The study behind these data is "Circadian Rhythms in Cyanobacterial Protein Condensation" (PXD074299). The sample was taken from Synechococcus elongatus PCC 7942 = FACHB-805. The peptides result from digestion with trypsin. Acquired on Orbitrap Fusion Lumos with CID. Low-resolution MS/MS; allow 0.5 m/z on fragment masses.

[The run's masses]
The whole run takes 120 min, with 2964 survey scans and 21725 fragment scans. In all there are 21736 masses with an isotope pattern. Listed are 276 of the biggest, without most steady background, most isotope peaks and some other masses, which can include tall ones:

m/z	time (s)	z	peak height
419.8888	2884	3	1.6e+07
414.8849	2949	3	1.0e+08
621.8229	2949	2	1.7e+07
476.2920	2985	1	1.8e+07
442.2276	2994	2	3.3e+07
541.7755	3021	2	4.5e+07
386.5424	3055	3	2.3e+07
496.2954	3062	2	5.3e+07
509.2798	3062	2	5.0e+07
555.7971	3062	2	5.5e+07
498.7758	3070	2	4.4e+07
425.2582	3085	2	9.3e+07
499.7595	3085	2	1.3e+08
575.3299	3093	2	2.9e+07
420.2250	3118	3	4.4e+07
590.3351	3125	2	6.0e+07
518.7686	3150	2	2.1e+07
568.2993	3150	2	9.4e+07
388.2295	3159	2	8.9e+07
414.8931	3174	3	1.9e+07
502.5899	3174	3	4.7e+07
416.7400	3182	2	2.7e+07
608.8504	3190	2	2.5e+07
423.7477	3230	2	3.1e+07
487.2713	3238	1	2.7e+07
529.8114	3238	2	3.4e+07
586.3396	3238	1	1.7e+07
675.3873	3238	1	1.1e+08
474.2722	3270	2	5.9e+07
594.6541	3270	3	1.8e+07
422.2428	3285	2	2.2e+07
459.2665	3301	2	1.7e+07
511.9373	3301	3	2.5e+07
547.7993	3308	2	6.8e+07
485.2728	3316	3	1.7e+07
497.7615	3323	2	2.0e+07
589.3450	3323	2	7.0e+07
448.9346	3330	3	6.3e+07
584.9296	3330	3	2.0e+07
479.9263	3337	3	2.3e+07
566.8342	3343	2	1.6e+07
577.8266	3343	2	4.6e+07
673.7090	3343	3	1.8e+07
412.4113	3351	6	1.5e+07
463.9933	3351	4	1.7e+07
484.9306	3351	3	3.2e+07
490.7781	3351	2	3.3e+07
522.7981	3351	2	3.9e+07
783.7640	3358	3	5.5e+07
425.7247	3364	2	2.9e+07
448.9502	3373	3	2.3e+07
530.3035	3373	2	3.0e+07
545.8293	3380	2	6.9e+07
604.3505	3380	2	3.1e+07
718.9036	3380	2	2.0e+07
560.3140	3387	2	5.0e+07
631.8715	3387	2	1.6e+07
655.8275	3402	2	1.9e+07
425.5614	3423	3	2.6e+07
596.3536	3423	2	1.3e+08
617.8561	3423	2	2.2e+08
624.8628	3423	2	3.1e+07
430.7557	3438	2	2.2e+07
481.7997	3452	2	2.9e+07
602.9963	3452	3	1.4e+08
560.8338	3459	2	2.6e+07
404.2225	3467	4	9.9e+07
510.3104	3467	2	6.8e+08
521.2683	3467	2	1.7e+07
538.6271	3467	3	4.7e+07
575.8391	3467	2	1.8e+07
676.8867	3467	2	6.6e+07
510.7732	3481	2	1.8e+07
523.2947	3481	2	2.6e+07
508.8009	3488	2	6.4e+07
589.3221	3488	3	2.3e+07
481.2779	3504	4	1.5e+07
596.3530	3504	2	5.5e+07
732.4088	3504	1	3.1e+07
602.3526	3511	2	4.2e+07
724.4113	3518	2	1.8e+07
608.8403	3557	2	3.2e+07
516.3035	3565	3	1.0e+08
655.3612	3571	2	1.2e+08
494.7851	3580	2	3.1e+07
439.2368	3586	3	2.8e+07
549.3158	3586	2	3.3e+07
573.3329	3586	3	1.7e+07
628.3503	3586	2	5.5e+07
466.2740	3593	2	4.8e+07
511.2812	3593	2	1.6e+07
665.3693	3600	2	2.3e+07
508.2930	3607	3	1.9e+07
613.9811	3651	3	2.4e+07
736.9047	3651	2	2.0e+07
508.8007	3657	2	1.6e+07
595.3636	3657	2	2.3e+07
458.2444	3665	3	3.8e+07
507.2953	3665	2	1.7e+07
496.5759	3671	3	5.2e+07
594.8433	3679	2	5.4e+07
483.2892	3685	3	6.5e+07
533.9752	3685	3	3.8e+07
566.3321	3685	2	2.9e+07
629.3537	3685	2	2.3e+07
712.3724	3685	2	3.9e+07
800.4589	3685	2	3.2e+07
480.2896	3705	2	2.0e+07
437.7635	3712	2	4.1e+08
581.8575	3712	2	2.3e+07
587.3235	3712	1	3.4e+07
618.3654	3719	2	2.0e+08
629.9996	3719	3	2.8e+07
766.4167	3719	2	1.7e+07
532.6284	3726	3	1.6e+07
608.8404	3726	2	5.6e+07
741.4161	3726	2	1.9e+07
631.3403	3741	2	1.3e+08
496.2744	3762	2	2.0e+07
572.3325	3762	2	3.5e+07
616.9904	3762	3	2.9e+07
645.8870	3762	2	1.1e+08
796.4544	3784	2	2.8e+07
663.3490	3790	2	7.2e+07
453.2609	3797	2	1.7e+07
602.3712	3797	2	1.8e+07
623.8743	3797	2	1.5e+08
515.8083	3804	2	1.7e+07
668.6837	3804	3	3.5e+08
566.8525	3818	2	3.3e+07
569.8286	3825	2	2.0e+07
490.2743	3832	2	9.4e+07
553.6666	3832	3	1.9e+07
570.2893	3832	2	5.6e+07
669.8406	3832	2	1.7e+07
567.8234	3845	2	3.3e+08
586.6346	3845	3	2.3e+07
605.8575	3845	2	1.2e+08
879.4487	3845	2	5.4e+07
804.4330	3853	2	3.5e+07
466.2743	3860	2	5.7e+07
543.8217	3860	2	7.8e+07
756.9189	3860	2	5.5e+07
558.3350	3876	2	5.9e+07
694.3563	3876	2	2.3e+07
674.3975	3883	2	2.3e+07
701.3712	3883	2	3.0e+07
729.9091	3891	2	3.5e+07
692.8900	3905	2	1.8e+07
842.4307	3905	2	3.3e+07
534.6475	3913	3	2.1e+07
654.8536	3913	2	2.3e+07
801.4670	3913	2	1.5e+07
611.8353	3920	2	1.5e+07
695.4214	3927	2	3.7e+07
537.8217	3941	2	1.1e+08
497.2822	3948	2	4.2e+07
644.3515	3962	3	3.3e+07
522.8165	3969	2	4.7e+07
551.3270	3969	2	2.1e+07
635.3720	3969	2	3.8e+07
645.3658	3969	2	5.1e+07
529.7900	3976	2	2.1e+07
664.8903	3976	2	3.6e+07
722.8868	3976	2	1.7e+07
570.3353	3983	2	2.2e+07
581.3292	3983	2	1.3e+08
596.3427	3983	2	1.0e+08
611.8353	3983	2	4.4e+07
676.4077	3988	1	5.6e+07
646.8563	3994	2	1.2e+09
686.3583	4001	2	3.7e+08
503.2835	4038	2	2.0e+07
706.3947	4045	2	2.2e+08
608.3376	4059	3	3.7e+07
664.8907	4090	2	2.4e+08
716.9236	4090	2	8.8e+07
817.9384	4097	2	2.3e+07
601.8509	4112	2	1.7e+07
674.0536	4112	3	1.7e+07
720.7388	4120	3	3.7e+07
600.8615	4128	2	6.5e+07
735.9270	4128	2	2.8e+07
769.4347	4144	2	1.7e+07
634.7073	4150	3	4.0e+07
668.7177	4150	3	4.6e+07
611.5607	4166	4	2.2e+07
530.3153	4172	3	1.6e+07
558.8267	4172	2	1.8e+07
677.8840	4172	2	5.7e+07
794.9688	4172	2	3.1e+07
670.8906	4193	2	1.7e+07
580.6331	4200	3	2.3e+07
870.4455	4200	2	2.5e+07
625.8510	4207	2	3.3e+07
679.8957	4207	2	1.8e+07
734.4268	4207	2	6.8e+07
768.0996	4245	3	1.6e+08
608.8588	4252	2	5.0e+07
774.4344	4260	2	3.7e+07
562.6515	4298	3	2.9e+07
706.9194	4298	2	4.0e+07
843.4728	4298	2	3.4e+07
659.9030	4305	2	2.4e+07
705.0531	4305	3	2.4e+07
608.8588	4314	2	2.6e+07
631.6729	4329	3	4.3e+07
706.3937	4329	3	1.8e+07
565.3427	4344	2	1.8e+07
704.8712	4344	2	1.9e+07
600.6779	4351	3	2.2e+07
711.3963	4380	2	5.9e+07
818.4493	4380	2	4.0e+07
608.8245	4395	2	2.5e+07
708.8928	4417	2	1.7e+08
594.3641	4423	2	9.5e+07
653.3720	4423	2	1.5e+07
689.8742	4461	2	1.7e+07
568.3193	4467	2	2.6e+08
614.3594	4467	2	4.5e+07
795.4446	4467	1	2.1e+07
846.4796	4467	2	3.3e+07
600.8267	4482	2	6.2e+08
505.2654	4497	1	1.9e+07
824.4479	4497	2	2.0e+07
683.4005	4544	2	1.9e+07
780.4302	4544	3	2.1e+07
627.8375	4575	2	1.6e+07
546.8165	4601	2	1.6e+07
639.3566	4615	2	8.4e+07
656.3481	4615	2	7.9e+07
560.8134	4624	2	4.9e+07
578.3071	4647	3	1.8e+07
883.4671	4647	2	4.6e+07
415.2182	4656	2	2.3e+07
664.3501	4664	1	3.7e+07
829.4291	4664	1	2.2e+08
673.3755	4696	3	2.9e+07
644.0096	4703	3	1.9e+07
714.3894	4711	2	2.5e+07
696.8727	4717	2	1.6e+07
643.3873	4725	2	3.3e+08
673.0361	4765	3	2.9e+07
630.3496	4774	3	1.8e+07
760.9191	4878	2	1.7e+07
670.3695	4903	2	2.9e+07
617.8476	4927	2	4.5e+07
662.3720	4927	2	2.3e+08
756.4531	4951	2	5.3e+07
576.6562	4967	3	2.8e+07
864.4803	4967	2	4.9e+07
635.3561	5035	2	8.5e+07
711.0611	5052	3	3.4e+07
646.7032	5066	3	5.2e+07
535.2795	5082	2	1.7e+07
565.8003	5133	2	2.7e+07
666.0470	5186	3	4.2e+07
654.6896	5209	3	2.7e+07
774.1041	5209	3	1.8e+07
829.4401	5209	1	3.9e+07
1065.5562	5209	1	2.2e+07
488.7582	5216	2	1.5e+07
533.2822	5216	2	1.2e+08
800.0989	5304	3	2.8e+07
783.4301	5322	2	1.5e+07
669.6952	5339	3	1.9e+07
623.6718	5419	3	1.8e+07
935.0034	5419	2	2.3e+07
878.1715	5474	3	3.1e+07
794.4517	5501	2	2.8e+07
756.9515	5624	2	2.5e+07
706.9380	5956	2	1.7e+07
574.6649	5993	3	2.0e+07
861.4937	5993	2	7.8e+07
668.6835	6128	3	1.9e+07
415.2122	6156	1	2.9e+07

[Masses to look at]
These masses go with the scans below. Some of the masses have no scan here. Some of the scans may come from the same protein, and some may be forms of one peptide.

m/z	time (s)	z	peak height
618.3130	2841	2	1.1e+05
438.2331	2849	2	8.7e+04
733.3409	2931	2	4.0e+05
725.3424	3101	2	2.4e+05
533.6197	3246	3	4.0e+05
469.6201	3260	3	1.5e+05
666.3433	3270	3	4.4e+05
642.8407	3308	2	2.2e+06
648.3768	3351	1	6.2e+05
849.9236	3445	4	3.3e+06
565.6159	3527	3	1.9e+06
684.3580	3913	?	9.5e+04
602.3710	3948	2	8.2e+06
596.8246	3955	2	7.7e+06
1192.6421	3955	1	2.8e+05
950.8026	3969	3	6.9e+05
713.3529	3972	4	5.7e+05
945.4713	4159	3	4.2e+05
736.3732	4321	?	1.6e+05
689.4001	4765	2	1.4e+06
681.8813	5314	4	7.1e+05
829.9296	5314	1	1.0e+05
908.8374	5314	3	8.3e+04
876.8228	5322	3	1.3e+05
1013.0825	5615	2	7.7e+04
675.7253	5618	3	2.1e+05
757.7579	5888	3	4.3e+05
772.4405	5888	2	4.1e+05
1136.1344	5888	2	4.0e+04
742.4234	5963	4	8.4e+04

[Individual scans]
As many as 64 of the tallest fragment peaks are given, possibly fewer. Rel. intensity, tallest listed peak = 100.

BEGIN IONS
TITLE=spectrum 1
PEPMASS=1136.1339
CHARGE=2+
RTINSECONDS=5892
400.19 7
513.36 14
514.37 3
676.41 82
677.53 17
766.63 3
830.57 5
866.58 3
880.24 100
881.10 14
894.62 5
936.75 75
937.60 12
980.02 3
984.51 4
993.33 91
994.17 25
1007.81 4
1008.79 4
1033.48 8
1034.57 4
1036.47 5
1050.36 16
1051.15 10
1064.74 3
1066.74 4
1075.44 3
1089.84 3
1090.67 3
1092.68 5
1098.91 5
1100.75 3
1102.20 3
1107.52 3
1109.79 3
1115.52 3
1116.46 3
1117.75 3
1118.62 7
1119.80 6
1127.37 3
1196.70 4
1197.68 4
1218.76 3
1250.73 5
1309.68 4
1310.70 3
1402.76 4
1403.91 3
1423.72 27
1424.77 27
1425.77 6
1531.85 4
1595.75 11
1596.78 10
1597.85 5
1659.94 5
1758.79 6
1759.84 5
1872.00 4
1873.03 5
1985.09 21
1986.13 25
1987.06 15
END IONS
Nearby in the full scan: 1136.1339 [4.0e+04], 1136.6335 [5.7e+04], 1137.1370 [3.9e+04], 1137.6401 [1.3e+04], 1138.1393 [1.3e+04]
Ranked matches:
  [+229.1629]-GILYPPYGQALEQVLINPG	good, 90%
  [+229.1629]-IGLYPPYGQALEQVLINPG	speculative, 10%
Assignments (top candidate): 676.41 -> b4 | 1985.09 -> y18 or b16 | 677.53 -> b4 13C | 513.36 -> b3 or y5 | 1595.75 -> y15 | 1596.78 -> y15 13C | 1033.48 -> b7 | 1036.47 -> y10-NH3 | 1659.94 -> b13 | 1531.85 -> b12 | 1034.57 -> b7 13C | 1402.76 -> b11 | 1403.91 -> b11 13C | 1218.76 -> b9 | 1090.67 -> b8

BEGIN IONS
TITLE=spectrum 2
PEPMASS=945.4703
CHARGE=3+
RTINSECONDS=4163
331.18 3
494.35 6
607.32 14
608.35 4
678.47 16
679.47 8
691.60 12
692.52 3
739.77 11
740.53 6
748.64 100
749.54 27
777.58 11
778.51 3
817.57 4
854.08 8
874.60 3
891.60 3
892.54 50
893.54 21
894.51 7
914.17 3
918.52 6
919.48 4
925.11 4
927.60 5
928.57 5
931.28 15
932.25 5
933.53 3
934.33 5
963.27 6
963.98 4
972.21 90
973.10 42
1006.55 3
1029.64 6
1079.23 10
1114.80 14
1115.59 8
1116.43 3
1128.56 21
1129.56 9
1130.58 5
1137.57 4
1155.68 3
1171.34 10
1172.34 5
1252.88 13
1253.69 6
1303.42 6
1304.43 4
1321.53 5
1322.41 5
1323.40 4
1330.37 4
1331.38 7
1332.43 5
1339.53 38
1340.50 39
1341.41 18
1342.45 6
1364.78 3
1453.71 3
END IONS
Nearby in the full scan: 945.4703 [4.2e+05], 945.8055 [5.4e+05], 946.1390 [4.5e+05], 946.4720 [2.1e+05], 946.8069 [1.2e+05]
Ranked matches:
  [+229.1629]-TYLAVDGGMSDNPRPITYQSTYR	firm, 99%
Assignments: 748.64 -> y12++ | 972.21 -> y17++ | 892.54 -> b6 | 1340.50 -> b11 13C | 1339.53 -> b11 | 893.54 -> b6 13C | 1128.56 -> y9 | 678.47 -> b4 | 607.32 -> b3 | 1114.80 -> y20++ | 1252.88 -> y22++ | 691.60 -> y11++ | 777.58 -> b5 | 739.77 -> y12-H2O++ or y12-NH3++ | 1079.23 -> y19++ | 1171.34 -> y21++ | 1129.56 -> y9 13C | 854.08 -> b14++ | 679.47 -> b4 13C | 918.52 -> y7 | 494.35 -> b2 | 1029.64 -> y18++ | 608.35 -> b3 13C | 817.57 -> y6 | 1137.57 -> b9 | 919.48 -> y7 13C | 1006.55 -> b8 | 778.51 -> b5 13C | 1453.71 -> b12 | 874.60 -> b6-H2O | 331.18 -> b1

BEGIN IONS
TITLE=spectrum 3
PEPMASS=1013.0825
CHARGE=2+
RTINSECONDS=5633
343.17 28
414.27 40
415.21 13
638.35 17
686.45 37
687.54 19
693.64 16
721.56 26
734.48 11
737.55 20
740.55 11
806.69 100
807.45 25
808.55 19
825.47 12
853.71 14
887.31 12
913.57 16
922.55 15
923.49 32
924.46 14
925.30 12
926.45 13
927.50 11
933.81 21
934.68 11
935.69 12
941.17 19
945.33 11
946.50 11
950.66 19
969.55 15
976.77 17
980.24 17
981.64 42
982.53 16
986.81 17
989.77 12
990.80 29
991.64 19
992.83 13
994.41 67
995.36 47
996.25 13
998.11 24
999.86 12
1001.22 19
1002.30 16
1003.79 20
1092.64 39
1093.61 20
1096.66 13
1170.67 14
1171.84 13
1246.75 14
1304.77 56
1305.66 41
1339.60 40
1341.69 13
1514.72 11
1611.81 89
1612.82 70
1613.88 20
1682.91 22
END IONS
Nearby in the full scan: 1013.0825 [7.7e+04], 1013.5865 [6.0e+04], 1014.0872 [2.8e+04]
Ranked matches:
  [+229.1629]-LAPPIPDFSGDVSLVLR	good, 90%
Assignments: 806.69 -> y15++ | 1611.81 -> y15 | 1612.82 -> y15 13C | 1304.77 -> y12 | 1305.66 -> y12 13C | 414.27 -> b2 | 1339.60 -> b11 | 1092.64 -> y10 | 686.45 -> y6 | 343.17 -> b1 | 721.56 -> b5 | 1682.91 -> y16 | 1093.61 -> y10 13C | 687.54 -> y6 13C | 415.21 -> b2 13C | 945.33 -> y9 | 1514.72 -> y14

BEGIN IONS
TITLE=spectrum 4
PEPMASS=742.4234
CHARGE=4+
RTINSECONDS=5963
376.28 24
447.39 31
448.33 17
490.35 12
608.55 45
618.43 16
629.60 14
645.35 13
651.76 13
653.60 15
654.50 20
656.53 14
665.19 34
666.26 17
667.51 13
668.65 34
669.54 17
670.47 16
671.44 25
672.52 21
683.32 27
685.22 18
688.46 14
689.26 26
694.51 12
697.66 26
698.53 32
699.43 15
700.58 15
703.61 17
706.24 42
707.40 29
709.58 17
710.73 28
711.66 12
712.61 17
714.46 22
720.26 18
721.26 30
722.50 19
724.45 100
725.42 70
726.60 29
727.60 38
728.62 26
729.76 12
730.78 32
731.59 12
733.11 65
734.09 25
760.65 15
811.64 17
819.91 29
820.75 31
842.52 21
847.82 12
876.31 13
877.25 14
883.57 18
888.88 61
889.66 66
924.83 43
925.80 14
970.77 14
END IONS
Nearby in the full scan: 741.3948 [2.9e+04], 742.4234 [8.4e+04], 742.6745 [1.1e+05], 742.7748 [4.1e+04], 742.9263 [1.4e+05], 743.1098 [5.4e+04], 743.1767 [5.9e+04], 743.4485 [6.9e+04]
Ranked matches:
  [+229.1629]-LADGAANPYLLPAAAIAAGLDGIQNK[+229.1629]	good, 90%
Assignments: 608.55 -> y10++ or b10++ | 819.91 -> b15++ or y15++ | 376.28 -> y1 | 714.46 -> y4-NH3 | 842.52 -> b7 | 618.43 -> y3 | 490.35 -> y2

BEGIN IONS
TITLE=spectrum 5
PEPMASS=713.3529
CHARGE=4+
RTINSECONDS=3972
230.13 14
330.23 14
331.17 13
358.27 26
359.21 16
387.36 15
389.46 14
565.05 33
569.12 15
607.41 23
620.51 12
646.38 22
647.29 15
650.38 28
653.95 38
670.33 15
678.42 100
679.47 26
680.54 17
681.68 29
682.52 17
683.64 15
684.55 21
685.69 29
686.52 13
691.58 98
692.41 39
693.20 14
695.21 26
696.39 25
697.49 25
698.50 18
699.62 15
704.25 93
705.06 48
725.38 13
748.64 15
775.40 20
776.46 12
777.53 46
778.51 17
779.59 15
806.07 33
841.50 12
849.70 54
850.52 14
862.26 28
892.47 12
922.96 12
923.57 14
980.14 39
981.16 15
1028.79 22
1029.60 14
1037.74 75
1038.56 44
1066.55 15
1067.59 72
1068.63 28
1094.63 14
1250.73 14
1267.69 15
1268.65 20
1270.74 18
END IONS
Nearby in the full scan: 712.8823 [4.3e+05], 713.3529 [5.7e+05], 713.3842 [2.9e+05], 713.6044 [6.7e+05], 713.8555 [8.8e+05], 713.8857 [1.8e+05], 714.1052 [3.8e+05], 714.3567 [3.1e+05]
Against scan 2, the neutral mass is about 15.99 Da heavier. Shared peaks include that scan's b3, b5, b6, y11++ and y12++. Shifted by that mass, divided by the ion's charge: that scan's b14++ to 862.26, y17++ to 980.14, y18++ to 1037.74.
Ranked matches:
  [+229.1629]-TYLAVDGGM[+15.9949]SDNPRPITYQSTYR	firm, 99%
Assignments: 678.42 -> b4 or b11++ | 691.58 -> y11++ | 1037.74 -> y18++ | 849.70 -> y14++ | 777.53 -> b5 | 980.14 -> y17++ | 653.95 -> y17+++ | 806.07 -> y13++ | 565.05 -> y9++ | 862.26 -> b14++ | 607.41 -> b3 | 778.51 -> b5 13C | 748.64 -> y12++ | 1267.69 -> y10-NH3 | 922.96 -> y15++ | 892.47 -> b6

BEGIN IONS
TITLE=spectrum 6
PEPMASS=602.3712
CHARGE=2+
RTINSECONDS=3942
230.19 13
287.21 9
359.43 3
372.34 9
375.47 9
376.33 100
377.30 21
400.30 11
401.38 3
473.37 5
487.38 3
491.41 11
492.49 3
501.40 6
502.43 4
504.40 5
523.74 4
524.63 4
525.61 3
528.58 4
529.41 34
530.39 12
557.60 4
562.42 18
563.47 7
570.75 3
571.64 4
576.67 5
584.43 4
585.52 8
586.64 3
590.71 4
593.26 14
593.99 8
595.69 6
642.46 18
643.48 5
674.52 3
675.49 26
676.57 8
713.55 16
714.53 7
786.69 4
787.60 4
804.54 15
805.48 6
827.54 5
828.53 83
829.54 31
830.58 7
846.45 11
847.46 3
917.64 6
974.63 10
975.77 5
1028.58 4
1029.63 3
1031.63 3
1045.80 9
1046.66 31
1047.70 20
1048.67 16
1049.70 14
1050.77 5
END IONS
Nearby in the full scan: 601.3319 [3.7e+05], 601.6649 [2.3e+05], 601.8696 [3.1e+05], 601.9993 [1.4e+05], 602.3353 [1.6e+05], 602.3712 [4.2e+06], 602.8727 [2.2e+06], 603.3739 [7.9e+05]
Ranked matches:
  [+229.1629]-GIELADK[+229.1629]	firm, 99%
Assignments: 376.33 -> y1 | 828.53 -> b6 | 529.41 -> b3 | 829.54 -> b6 13C | 675.49 -> y4 | 377.30 -> y1 13C | 642.46 -> b4 | 562.42 -> y3 | 713.55 -> b5 | 804.54 -> y5 | 593.26 -> prec-H2O++ | 530.39 -> b3 13C | 491.41 -> y2 | 400.30 -> b2 | 372.34 -> a2 | 287.21 -> b1 | 676.57 -> y4 13C | 714.53 -> b5 13C | 563.47 -> y3 13C | 501.40 -> a3 | 917.64 -> y6 | 805.48 -> y5 13C | 643.48 -> b4 13C | 473.37 -> y2-H2O | 401.38 -> b2 13C | 492.49 -> y2 13C

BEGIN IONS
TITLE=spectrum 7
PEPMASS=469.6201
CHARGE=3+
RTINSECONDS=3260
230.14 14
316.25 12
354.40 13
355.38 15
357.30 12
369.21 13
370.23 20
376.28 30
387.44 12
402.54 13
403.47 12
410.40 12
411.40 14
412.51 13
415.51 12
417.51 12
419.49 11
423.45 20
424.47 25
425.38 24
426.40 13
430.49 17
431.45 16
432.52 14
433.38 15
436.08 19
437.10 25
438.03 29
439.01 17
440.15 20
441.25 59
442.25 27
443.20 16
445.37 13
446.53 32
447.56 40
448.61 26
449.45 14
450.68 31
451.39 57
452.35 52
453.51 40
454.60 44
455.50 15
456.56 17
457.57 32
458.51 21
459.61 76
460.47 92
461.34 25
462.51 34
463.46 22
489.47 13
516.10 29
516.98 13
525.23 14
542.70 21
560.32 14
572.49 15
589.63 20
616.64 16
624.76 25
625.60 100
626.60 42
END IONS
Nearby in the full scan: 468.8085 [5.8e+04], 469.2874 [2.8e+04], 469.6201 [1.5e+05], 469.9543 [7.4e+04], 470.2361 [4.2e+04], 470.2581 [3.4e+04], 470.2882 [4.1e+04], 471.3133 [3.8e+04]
Ranked matches: none found

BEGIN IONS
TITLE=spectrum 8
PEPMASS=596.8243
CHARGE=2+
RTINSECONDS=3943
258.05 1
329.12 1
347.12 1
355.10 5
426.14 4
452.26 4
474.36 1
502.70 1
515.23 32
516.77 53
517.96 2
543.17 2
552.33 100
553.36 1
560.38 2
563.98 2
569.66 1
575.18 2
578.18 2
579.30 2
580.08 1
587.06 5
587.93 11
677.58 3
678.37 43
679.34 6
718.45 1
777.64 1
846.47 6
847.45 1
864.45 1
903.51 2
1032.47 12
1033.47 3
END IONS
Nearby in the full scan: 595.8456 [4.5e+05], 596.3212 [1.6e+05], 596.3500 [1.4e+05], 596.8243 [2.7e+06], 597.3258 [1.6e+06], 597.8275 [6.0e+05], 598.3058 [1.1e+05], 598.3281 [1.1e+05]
Ranked matches:
  [+229.1629]-VSVYPAGEAA	firm, 99%
Assignments: 678.37 -> b4 or y7 | 515.23 -> y6 | 1032.47 -> b8 | 587.93 -> prec-H2O++ | 846.47 -> b6 | 1033.47 -> b8 13C | 903.51 -> b7 | 347.12 -> y4 | 847.45 -> b6 13C

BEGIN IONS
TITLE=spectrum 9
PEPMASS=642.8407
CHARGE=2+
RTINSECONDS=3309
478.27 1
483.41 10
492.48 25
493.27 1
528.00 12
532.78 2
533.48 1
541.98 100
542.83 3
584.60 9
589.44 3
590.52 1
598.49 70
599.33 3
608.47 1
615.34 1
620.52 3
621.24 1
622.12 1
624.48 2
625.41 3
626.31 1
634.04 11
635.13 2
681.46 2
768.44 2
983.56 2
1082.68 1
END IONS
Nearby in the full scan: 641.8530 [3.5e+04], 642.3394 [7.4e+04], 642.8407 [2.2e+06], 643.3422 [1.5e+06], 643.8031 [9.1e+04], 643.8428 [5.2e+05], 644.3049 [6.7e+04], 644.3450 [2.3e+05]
Ranked matches:
  [+229.1629]-AQHDSSQVLA	good, 95%
Assignments: 541.98 -> b8++ | 598.49 -> b9++ | 492.48 -> b7++ | 634.04 -> prec-H2O++ | 483.41 -> b7-H2O++ | 983.56 -> b7 | 768.44 -> b5

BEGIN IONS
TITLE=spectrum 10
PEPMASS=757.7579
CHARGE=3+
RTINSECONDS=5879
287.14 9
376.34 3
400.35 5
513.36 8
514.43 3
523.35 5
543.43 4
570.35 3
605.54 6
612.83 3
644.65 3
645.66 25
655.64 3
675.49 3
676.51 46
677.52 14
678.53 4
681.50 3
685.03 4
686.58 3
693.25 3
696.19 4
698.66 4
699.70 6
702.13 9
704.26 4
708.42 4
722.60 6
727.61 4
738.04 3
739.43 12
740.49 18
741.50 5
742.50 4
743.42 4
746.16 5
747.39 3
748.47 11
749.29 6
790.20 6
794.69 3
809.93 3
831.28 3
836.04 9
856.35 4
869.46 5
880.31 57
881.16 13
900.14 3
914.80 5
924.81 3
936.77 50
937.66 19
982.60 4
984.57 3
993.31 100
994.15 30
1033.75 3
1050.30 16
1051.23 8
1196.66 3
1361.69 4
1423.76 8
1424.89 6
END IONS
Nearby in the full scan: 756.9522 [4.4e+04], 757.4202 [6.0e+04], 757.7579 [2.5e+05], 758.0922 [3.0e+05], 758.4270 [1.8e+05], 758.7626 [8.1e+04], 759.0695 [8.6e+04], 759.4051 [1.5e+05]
Ranked matches:
  [+229.1629]-GILYPPYGQALEQVLINPG	good, 90%
Assignments: 993.31 -> b16++ | 880.31 -> b14++ | 936.77 -> b15++ | 676.51 -> b4 | 645.66 -> b10++ | 740.49 -> y7 | 1050.30 -> b17++ | 677.52 -> b4 13C | 702.13 -> b11++ | 287.14 -> y3 | 513.36 -> y5 or b3 | 400.35 -> b2 | 869.46 -> y8 | 741.50 -> y7 13C | 982.60 -> y9 | 1033.75 -> b7

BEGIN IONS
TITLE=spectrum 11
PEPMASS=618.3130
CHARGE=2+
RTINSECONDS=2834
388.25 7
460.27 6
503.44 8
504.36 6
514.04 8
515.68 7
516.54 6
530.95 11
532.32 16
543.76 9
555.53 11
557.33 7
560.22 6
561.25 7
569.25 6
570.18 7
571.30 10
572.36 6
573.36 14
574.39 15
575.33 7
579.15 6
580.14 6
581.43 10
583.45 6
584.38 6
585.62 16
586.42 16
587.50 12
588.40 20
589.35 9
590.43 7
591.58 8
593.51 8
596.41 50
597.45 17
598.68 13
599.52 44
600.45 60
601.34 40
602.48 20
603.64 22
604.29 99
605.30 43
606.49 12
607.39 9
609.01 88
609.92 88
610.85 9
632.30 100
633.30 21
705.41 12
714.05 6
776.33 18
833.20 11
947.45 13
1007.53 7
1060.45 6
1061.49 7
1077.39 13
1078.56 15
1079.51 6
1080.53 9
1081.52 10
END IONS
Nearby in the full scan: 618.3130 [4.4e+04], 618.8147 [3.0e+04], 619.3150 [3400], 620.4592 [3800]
Ranked matches:
  [+229.1629]-GTTDTAGNNR	firm, 99%
Assignments: 632.30 -> y6 | 604.29 -> b4 | 609.01 -> prec-H2O++ | 605.30 -> b4 13C | 633.30 -> y6 13C | 776.33 -> b6 | 586.42 -> b4-H2O | 947.45 -> b8 | 705.41 -> b5 | 1061.49 -> b9 | 388.25 -> b2 | 460.27 -> y4

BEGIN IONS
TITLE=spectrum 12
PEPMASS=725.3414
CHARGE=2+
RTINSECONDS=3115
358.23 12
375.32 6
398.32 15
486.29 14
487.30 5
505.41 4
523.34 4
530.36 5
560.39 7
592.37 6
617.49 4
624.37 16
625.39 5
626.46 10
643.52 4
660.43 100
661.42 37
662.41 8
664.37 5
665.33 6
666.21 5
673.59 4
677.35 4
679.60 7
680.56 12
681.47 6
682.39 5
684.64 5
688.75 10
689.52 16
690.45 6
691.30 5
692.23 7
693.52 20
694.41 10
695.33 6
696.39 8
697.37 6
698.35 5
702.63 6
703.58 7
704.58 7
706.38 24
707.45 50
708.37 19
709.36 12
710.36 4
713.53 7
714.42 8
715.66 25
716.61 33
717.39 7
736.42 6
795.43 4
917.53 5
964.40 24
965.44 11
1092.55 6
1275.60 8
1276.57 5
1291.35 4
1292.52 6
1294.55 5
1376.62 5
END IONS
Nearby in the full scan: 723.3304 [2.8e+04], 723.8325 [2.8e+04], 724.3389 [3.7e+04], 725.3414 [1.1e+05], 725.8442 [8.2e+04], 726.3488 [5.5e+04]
Ranked matches:
  [+229.1629]-QQPMTGQC[+57.0215]DR	good, 90%
Assignments: 716.61 -> prec-H2O++ | 964.40 -> y8 | 486.29 -> b2 | 358.23 -> b1 | 965.44 -> y8 13C | 696.39 -> b4-H2O | 1275.60 -> b9 | 714.42 -> b4 | 736.42 -> y6 | 1092.55 -> y9 | 1276.57 -> b9 13C | 487.30 -> b2 13C

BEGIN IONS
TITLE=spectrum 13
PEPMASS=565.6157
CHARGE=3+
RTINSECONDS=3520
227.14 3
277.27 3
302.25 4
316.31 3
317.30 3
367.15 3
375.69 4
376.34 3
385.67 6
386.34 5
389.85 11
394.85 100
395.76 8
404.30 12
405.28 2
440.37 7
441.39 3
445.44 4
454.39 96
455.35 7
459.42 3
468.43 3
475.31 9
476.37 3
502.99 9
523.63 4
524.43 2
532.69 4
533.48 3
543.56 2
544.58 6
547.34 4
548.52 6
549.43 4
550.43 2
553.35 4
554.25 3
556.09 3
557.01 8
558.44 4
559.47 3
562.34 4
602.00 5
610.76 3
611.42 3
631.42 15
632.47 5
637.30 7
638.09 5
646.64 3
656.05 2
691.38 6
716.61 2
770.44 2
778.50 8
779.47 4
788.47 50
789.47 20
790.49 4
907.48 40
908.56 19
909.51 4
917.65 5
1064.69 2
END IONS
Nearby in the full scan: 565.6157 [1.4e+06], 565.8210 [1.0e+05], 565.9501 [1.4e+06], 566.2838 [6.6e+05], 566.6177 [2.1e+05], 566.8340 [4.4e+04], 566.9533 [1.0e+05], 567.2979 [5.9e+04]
Ranked matches:
  [+229.1629]-HTYFEPESASAAR	firm, 99%
Assignments: 394.85 -> y8++ | 454.39 -> b5++ | 788.47 -> y8 | 907.48 -> b5 | 789.47 -> y8 13C | 908.56 -> b5 13C | 631.42 -> b3 | 404.30 -> y4 | 389.85 -> b4++ | 475.31 -> y5 | 502.99 -> b6++ | 778.50 -> b4 | 440.37 -> a2 | 691.38 -> y7 | 632.47 -> b3 13C | 562.34 -> y6 | 779.47 -> b4 13C | 468.43 -> b2 | 459.42 -> y9++ | 476.37 -> y5 13C | 1064.69 -> y10 | 405.28 -> y4 13C

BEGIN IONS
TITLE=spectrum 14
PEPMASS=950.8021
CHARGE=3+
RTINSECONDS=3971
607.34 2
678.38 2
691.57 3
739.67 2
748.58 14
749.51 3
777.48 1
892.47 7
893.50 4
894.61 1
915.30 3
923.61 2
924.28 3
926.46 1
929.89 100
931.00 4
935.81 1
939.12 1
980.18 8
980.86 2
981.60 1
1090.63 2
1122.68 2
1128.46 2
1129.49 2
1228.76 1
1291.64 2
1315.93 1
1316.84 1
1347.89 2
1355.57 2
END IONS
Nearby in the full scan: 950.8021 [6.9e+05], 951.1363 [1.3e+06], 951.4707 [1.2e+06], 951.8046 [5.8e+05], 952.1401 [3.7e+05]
Same neutral mass as scan 5, in a different charge state and at about the same time. The peaks in common include that scan's b3, b5, b6, y11++, y12++ and y17++.
Ranked matches:
  [+229.1629]-TYLAVDGGM[+15.9949]SDNPRPITYQSTYR	good, 90%
Assignments: 748.58 -> y12++ | 980.18 -> y17++ | 892.47 -> b6 | 893.50 -> b6 13C | 691.57 -> y11++ | 1355.57 -> b11 | 678.38 -> b4 | 1122.68 -> y20++ | 1128.46 -> y9 | 607.34 -> b3 | 777.48 -> b5

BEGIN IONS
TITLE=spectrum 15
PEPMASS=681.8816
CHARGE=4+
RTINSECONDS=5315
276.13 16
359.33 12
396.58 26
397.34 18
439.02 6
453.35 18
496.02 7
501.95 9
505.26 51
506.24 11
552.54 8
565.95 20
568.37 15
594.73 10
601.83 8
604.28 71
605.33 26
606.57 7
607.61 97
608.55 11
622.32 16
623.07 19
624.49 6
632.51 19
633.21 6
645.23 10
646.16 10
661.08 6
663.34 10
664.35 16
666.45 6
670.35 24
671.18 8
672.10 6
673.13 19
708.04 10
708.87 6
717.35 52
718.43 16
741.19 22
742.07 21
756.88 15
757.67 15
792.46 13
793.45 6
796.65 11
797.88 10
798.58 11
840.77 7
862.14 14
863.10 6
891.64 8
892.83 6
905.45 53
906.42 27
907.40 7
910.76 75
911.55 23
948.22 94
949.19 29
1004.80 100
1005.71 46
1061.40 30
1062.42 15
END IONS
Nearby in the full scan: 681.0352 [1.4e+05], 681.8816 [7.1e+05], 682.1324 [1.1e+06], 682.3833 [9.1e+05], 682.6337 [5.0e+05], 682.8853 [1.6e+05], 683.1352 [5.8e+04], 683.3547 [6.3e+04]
Ranked matches:
  [+229.1629]-HFYDLPQLLRPGDLLIVNDTR	firm, 99%
Assignments: 1004.80 -> b15++ | 948.22 -> b14++ | 910.76 -> y16++ | 604.28 -> y5 | 905.45 -> b5 | 717.35 -> y6 | 505.26 -> y4 | 1061.40 -> b16++ | 906.42 -> b5 13C | 396.58 -> b4++ | 605.33 -> y5 13C | 565.95 -> b7++ | 632.51 -> b14+++ | 453.35 -> b5++ | 622.32 -> b8++ | 276.13 -> y2 | 718.43 -> y6 13C | 756.88 -> b10++ | 862.14 -> y15++ | 792.46 -> b4 | 359.33 -> y6++ | 796.65 -> b11-H2O++ | 506.24 -> y4 13C | 708.04 -> b16+++ | 645.23 -> y17+++ | 501.95 -> b6++ | 891.64 -> b13++ | 793.45 -> b4 13C

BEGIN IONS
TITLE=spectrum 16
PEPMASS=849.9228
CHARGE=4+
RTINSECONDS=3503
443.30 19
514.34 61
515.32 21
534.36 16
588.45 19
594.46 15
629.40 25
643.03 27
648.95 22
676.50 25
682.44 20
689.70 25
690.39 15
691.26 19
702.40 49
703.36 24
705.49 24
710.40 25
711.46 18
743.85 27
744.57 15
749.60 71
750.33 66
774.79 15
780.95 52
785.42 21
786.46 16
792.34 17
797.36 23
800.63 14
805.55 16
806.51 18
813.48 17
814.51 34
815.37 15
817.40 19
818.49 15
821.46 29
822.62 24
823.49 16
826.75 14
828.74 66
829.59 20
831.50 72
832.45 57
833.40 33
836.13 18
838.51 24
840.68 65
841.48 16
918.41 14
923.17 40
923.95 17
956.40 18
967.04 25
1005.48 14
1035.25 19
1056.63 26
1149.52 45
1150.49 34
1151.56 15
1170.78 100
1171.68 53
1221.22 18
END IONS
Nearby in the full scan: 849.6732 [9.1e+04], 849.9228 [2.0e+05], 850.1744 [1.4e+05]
Ranked matches: unknown

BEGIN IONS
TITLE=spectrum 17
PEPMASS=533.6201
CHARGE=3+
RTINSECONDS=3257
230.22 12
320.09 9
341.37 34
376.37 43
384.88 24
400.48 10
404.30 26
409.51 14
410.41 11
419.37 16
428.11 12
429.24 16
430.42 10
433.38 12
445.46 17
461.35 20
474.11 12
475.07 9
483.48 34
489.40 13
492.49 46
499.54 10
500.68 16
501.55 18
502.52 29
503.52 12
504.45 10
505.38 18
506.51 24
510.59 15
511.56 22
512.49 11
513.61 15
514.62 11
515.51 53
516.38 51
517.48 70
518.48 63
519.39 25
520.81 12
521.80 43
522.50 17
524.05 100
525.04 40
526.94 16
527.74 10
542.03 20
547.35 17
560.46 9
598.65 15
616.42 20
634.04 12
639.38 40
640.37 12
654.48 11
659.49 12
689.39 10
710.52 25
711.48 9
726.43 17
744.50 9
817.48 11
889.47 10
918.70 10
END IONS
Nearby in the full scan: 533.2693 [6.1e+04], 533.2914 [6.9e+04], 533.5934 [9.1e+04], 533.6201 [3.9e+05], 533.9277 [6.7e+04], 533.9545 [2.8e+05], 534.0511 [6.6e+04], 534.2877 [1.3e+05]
Relative to scan 9, this peptide measures about 314.17 Da heavier. Recurring here: that scan's b7++, b8++ and b9++.
Ranked matches:
  [+229.1629]-AQHDSSQVLASAR	firm, 99%
Assignments: 517.48 -> y5 or y10++ | 492.49 -> b7++ | 341.37 -> b4++ | 483.48 -> b7-H2O++ | 404.30 -> y4 | 616.42 -> y6 | 542.03 -> b8++ | 429.24 -> b2 | 598.65 -> b9++ | 634.04 -> b10++ | 918.70 -> y9 | 744.50 -> y7

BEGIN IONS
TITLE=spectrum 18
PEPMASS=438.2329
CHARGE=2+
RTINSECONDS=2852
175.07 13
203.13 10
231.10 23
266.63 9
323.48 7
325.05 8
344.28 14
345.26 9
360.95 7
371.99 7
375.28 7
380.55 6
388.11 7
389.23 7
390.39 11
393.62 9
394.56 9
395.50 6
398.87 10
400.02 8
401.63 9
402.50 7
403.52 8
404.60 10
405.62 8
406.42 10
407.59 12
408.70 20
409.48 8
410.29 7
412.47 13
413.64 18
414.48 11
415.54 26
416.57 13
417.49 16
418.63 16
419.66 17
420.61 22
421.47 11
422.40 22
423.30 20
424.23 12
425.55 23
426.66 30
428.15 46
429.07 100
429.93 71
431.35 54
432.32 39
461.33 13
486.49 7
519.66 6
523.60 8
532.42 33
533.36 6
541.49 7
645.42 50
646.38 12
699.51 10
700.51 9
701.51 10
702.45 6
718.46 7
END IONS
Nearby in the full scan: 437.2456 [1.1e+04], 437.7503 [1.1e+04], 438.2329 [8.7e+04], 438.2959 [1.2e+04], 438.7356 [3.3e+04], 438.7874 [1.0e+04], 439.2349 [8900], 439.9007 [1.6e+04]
Ranked matches:
  TEIAAQSR	firm, 98%
Assignments: 429.07 -> prec-H2O++ | 645.42 -> y6 | 532.42 -> y5 | 231.10 -> b2 | 344.28 -> b3 | 175.07 -> y1 | 461.33 -> y4 | 646.38 -> y6 13C | 390.39 -> y3 | 701.51 -> b7 | 203.13 -> a2 | 486.49 -> b5 | 323.48 -> y6++ | 533.36 -> y5 13C

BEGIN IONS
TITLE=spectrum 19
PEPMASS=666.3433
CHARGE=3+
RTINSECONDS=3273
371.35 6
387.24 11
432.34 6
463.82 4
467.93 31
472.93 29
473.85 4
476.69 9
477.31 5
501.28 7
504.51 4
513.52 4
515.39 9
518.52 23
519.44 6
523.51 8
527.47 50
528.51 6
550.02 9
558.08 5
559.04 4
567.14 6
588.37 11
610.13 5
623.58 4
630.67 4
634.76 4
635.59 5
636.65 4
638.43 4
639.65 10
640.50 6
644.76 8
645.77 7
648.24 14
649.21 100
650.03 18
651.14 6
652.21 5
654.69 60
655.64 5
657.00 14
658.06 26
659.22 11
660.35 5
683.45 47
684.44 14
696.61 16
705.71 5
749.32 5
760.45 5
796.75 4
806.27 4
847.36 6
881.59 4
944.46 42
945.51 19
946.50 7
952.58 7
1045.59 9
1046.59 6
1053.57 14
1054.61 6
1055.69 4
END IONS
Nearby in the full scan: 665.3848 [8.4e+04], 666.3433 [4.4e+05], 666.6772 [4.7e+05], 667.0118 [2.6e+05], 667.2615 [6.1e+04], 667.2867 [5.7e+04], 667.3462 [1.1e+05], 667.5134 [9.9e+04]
Ranked matches:
  [+229.1629]-SPTPAPTATPSTASNPDR	firm, 99%
Assignments: 527.47 -> b9++ | 683.45 -> b5 | 944.46 -> y9 | 472.93 -> y9++ | 658.06 -> y13++ | 518.52 -> b9-H2O++ | 945.51 -> y9 13C | 696.61 -> b13-H2O++ | 1053.57 -> b9 | 684.44 -> b5 13C | 588.37 -> y5 | 387.24 -> y3 | 550.02 -> y11-H2O++ | 515.39 -> b3 | 1045.59 -> y10 | 523.51 -> y10++ | 501.28 -> y4 | 952.58 -> b8 | 1046.59 -> y10 13C | 847.36 -> y8 | 1054.61 -> b9 13C | 760.45 -> y7 | 881.59 -> b7

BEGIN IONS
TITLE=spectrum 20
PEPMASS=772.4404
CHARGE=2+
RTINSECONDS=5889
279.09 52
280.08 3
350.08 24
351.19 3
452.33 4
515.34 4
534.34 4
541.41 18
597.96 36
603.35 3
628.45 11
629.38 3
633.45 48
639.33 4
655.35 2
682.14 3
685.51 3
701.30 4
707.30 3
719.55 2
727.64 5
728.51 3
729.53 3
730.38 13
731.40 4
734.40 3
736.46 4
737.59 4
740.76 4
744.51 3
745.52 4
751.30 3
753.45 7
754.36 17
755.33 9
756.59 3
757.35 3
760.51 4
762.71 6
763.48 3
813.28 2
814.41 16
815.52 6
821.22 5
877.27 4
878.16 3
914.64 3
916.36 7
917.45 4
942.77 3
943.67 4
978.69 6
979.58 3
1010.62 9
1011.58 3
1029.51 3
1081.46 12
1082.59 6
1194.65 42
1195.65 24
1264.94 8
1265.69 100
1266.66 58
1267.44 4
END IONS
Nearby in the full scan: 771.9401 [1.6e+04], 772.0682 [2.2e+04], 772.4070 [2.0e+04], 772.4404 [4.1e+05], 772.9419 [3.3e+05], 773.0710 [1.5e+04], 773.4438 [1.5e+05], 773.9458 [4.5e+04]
Ranked matches:
  [+229.1629]-DGIIWPVAIAPY	firm, 99%
Assignments: 1265.69 -> b10 | 1266.66 -> b10 13C | 279.09 -> y2 | 633.45 -> y6 | 1194.65 -> b9 | 1195.65 -> b9 13C | 350.08 -> y3 | 814.41 -> b5 | 730.38 -> y7 | 1081.46 -> b8 | 628.45 -> b4 | 1010.62 -> b7 | 916.36 -> y8 | 815.52 -> b5 13C | 1082.59 -> b8 13C | 534.34 -> y5 | 515.34 -> b3 | 731.40 -> y7 13C | 917.45 -> y8 13C | 351.19 -> y3 13C | 1029.51 -> y9 | 1011.58 -> b7 13C | 629.38 -> b4 13C

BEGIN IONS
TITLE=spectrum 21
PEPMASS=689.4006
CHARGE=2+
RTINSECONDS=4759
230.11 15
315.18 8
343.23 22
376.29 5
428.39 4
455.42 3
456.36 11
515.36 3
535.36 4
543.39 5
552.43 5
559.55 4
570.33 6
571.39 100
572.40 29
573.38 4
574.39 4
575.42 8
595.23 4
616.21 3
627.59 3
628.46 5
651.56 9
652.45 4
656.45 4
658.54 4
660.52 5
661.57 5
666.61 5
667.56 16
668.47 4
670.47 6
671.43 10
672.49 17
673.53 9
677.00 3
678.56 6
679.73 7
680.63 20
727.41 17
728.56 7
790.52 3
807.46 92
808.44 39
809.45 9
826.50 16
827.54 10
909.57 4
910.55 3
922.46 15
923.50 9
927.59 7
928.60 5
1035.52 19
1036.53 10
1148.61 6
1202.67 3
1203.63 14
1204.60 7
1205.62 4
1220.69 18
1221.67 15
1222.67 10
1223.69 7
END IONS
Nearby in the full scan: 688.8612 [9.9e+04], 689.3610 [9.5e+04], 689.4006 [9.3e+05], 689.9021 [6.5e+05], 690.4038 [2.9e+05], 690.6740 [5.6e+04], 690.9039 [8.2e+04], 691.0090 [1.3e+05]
Ranked matches:
  [+229.1629]-LIDGVVTFER	firm, 99%
Assignments: 571.39 -> b3 | 807.46 -> y7 | 808.44 -> y7 13C | 572.40 -> b3 13C | 343.23 -> b1 | 680.63 -> prec-H2O++ | 1035.52 -> y9 | 727.41 -> b5 | 826.50 -> b6 | 922.46 -> y8 | 1203.63 -> b9 | 456.36 -> b2 | 1036.53 -> y9 13C | 827.54 -> b6 13C | 923.50 -> y8 13C | 315.18 -> a1 | 728.56 -> b5 13C | 1204.60 -> b9 13C | 927.59 -> b7 | 543.39 -> a3 | 628.46 -> b4 | 928.60 -> b7 13C | 909.57 -> b7-H2O | 428.39 -> a2

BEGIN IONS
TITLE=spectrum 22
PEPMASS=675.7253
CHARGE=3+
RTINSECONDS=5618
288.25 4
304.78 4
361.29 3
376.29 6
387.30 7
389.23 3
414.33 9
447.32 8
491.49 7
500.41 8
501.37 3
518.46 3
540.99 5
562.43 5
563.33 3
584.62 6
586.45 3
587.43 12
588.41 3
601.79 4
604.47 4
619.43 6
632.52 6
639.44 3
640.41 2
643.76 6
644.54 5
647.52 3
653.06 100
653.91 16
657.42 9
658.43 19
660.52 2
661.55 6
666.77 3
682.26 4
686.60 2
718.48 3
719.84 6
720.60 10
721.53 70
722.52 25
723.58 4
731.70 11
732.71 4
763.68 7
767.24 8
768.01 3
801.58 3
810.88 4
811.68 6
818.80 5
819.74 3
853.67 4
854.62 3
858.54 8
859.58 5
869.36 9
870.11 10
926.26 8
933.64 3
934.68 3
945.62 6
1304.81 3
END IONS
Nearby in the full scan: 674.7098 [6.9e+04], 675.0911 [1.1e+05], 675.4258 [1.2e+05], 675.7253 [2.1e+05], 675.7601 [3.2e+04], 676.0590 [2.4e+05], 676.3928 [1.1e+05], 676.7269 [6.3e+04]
Same neutral mass as scan 3, at another charge and at about the same time. Recurring here: scan 3's b2, b5, y6, y9 and y12.
Ranked matches:
  [+229.1629]-LAPPIPDFSGDVSLVLR	firm, 99%
Assignments: 653.06 -> y12++ | 721.53 -> b5 | 722.52 -> b5 13C | 587.43 -> y5 | 869.36 -> b15++ | 414.33 -> b2 | 500.41 -> y4 | 858.54 -> y8 | 926.26 -> b16++ | 387.30 -> y3 | 945.62 -> y9 | 540.99 -> b8++ | 859.58 -> y8 13C | 288.25 -> y2 | 588.41 -> y5 13C | 801.58 -> y7 | 1304.81 -> y12 | 933.64 -> b7 | 501.37 -> y4 13C | 686.60 -> y6

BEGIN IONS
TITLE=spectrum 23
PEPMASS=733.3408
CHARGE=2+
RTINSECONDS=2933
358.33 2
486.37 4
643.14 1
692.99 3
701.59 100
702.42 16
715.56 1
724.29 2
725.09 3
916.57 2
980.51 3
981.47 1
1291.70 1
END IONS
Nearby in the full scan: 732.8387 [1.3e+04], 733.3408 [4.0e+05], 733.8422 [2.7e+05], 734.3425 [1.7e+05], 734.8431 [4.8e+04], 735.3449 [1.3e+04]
Relative to scan 12, this peptide measures about 16.00 Da heavier. The peaks in common include that scan's b1 and b2. Moved by the same mass: that scan's b9 to 1291.70, y8 to 980.51.
Ranked matches:
  [+229.1629]-QQPM[+15.9949]TGQC[+57.0215]DR	good, 90%
Assignments: 486.37 -> b2 | 980.51 -> y8 | 358.33 -> b1 | 1291.70 -> b9 | 981.47 -> y8 13C

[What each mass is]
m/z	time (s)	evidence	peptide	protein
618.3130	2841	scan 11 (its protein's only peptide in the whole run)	[+229.1629]-GTTDTAGNNR	Translocation and assembly module TamB C-terminal domain-containing protein (Q31MA1) (rests on one peptide)
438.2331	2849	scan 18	TEIAAQSR	Plastoquinone biosynthesis coenzyme/ Coq4 family protein (Q31RI3)
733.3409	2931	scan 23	[+229.1629]-QQPM[+15.9949]TGQC[+57.0215]DR	Nitrogen assimilation regulatory protein (Q31N12)
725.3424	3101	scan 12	[+229.1629]-QQPMTGQC[+57.0215]DR	Nitrogen assimilation regulatory protein (Q31N12)
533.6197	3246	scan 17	[+229.1629]-AQHDSSQVLASAR	proS
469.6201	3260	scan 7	no label	-
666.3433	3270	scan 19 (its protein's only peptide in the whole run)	[+229.1629]-SPTPAPTATPSTASNPDR	DUF3747 domain-containing protein (Q31QK7) (rests on one peptide)
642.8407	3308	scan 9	[+229.1629]-AQHDSSQVLA	proS
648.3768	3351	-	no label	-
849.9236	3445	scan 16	no label	-
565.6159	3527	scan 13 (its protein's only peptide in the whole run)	[+229.1629]-HTYFEPESASAAR	Glycine cleavage T-protein-like (Q31PN5) (rests on one peptide)
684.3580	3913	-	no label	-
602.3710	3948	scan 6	[+229.1629]-GIELADK[+229.1629]	Plastoquinone biosynthesis coenzyme/ Coq4 family protein (Q31RI3)
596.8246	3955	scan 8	[+229.1629]-VSVYPAGEAA	rpmA
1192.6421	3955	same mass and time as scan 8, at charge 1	[+229.1629]-VSVYPAGEAA	rpmA
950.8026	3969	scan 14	[+229.1629]-TYLAVDGGM[+15.9949]SDNPRPITYQSTYR	lysA
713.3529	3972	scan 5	[+229.1629]-TYLAVDGGM[+15.9949]SDNPRPITYQSTYR	lysA
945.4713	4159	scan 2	[+229.1629]-TYLAVDGGMSDNPRPITYQSTYR	lysA
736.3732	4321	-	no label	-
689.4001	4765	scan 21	[+229.1629]-LIDGVVTFER	rpmA
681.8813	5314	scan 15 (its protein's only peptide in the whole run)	[+229.1629]-HFYDLPQLLRPGDLLIVNDTR	queA (rests on one peptide)
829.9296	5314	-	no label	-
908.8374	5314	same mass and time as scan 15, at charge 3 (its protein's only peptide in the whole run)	[+229.1629]-HFYDLPQLLRPGDLLIVNDTR	queA (rests on one peptide)
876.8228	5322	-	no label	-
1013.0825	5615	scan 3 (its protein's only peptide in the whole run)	[+229.1629]-LAPPIPDFSGDVSLVLR	7,8-dihydroneopterin aldolase (Q31S97) (rests on one peptide)
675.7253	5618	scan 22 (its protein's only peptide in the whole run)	[+229.1629]-LAPPIPDFSGDVSLVLR	7,8-dihydroneopterin aldolase (Q31S97) (rests on one peptide)
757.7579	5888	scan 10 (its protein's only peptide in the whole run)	[+229.1629]-GILYPPYGQALEQVLINPG	mtnA (rests on one peptide)
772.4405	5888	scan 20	[+229.1629]-DGIIWPVAIAPY	proS
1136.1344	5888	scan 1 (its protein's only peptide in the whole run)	[+229.1629]-GILYPPYGQALEQVLINPG	mtnA (rests on one peptide)
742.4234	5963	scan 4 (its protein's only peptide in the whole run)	[+229.1629]-LADGAANPYLLPAAAIAAGLDGIQNK[+229.1629]	L-glutamine synthetase (Q31KU3) (rests on one peptide)

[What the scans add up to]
- Scans 6 and 18: 2 peptides of Plastoquinone biosynthesis coenzyme/ Coq4 family protein (Synpcc7942_0304, Q31RI3). These scans cover residues 40-47 and 181-187 of its 215 residues.
- Scans 8 and 21: 2 peptides of Large ribosomal subunit protein bL27 (rpmA, Q9Z3H6). These scans cover residues 62-71 and 79-88 of its 88 residues.
- Scans 9, 17 and 20: 3 peptides of Proline--tRNA ligase (proS, Q31LT0). These scans cover residues 422-434 and 490-501 of its 600 residues.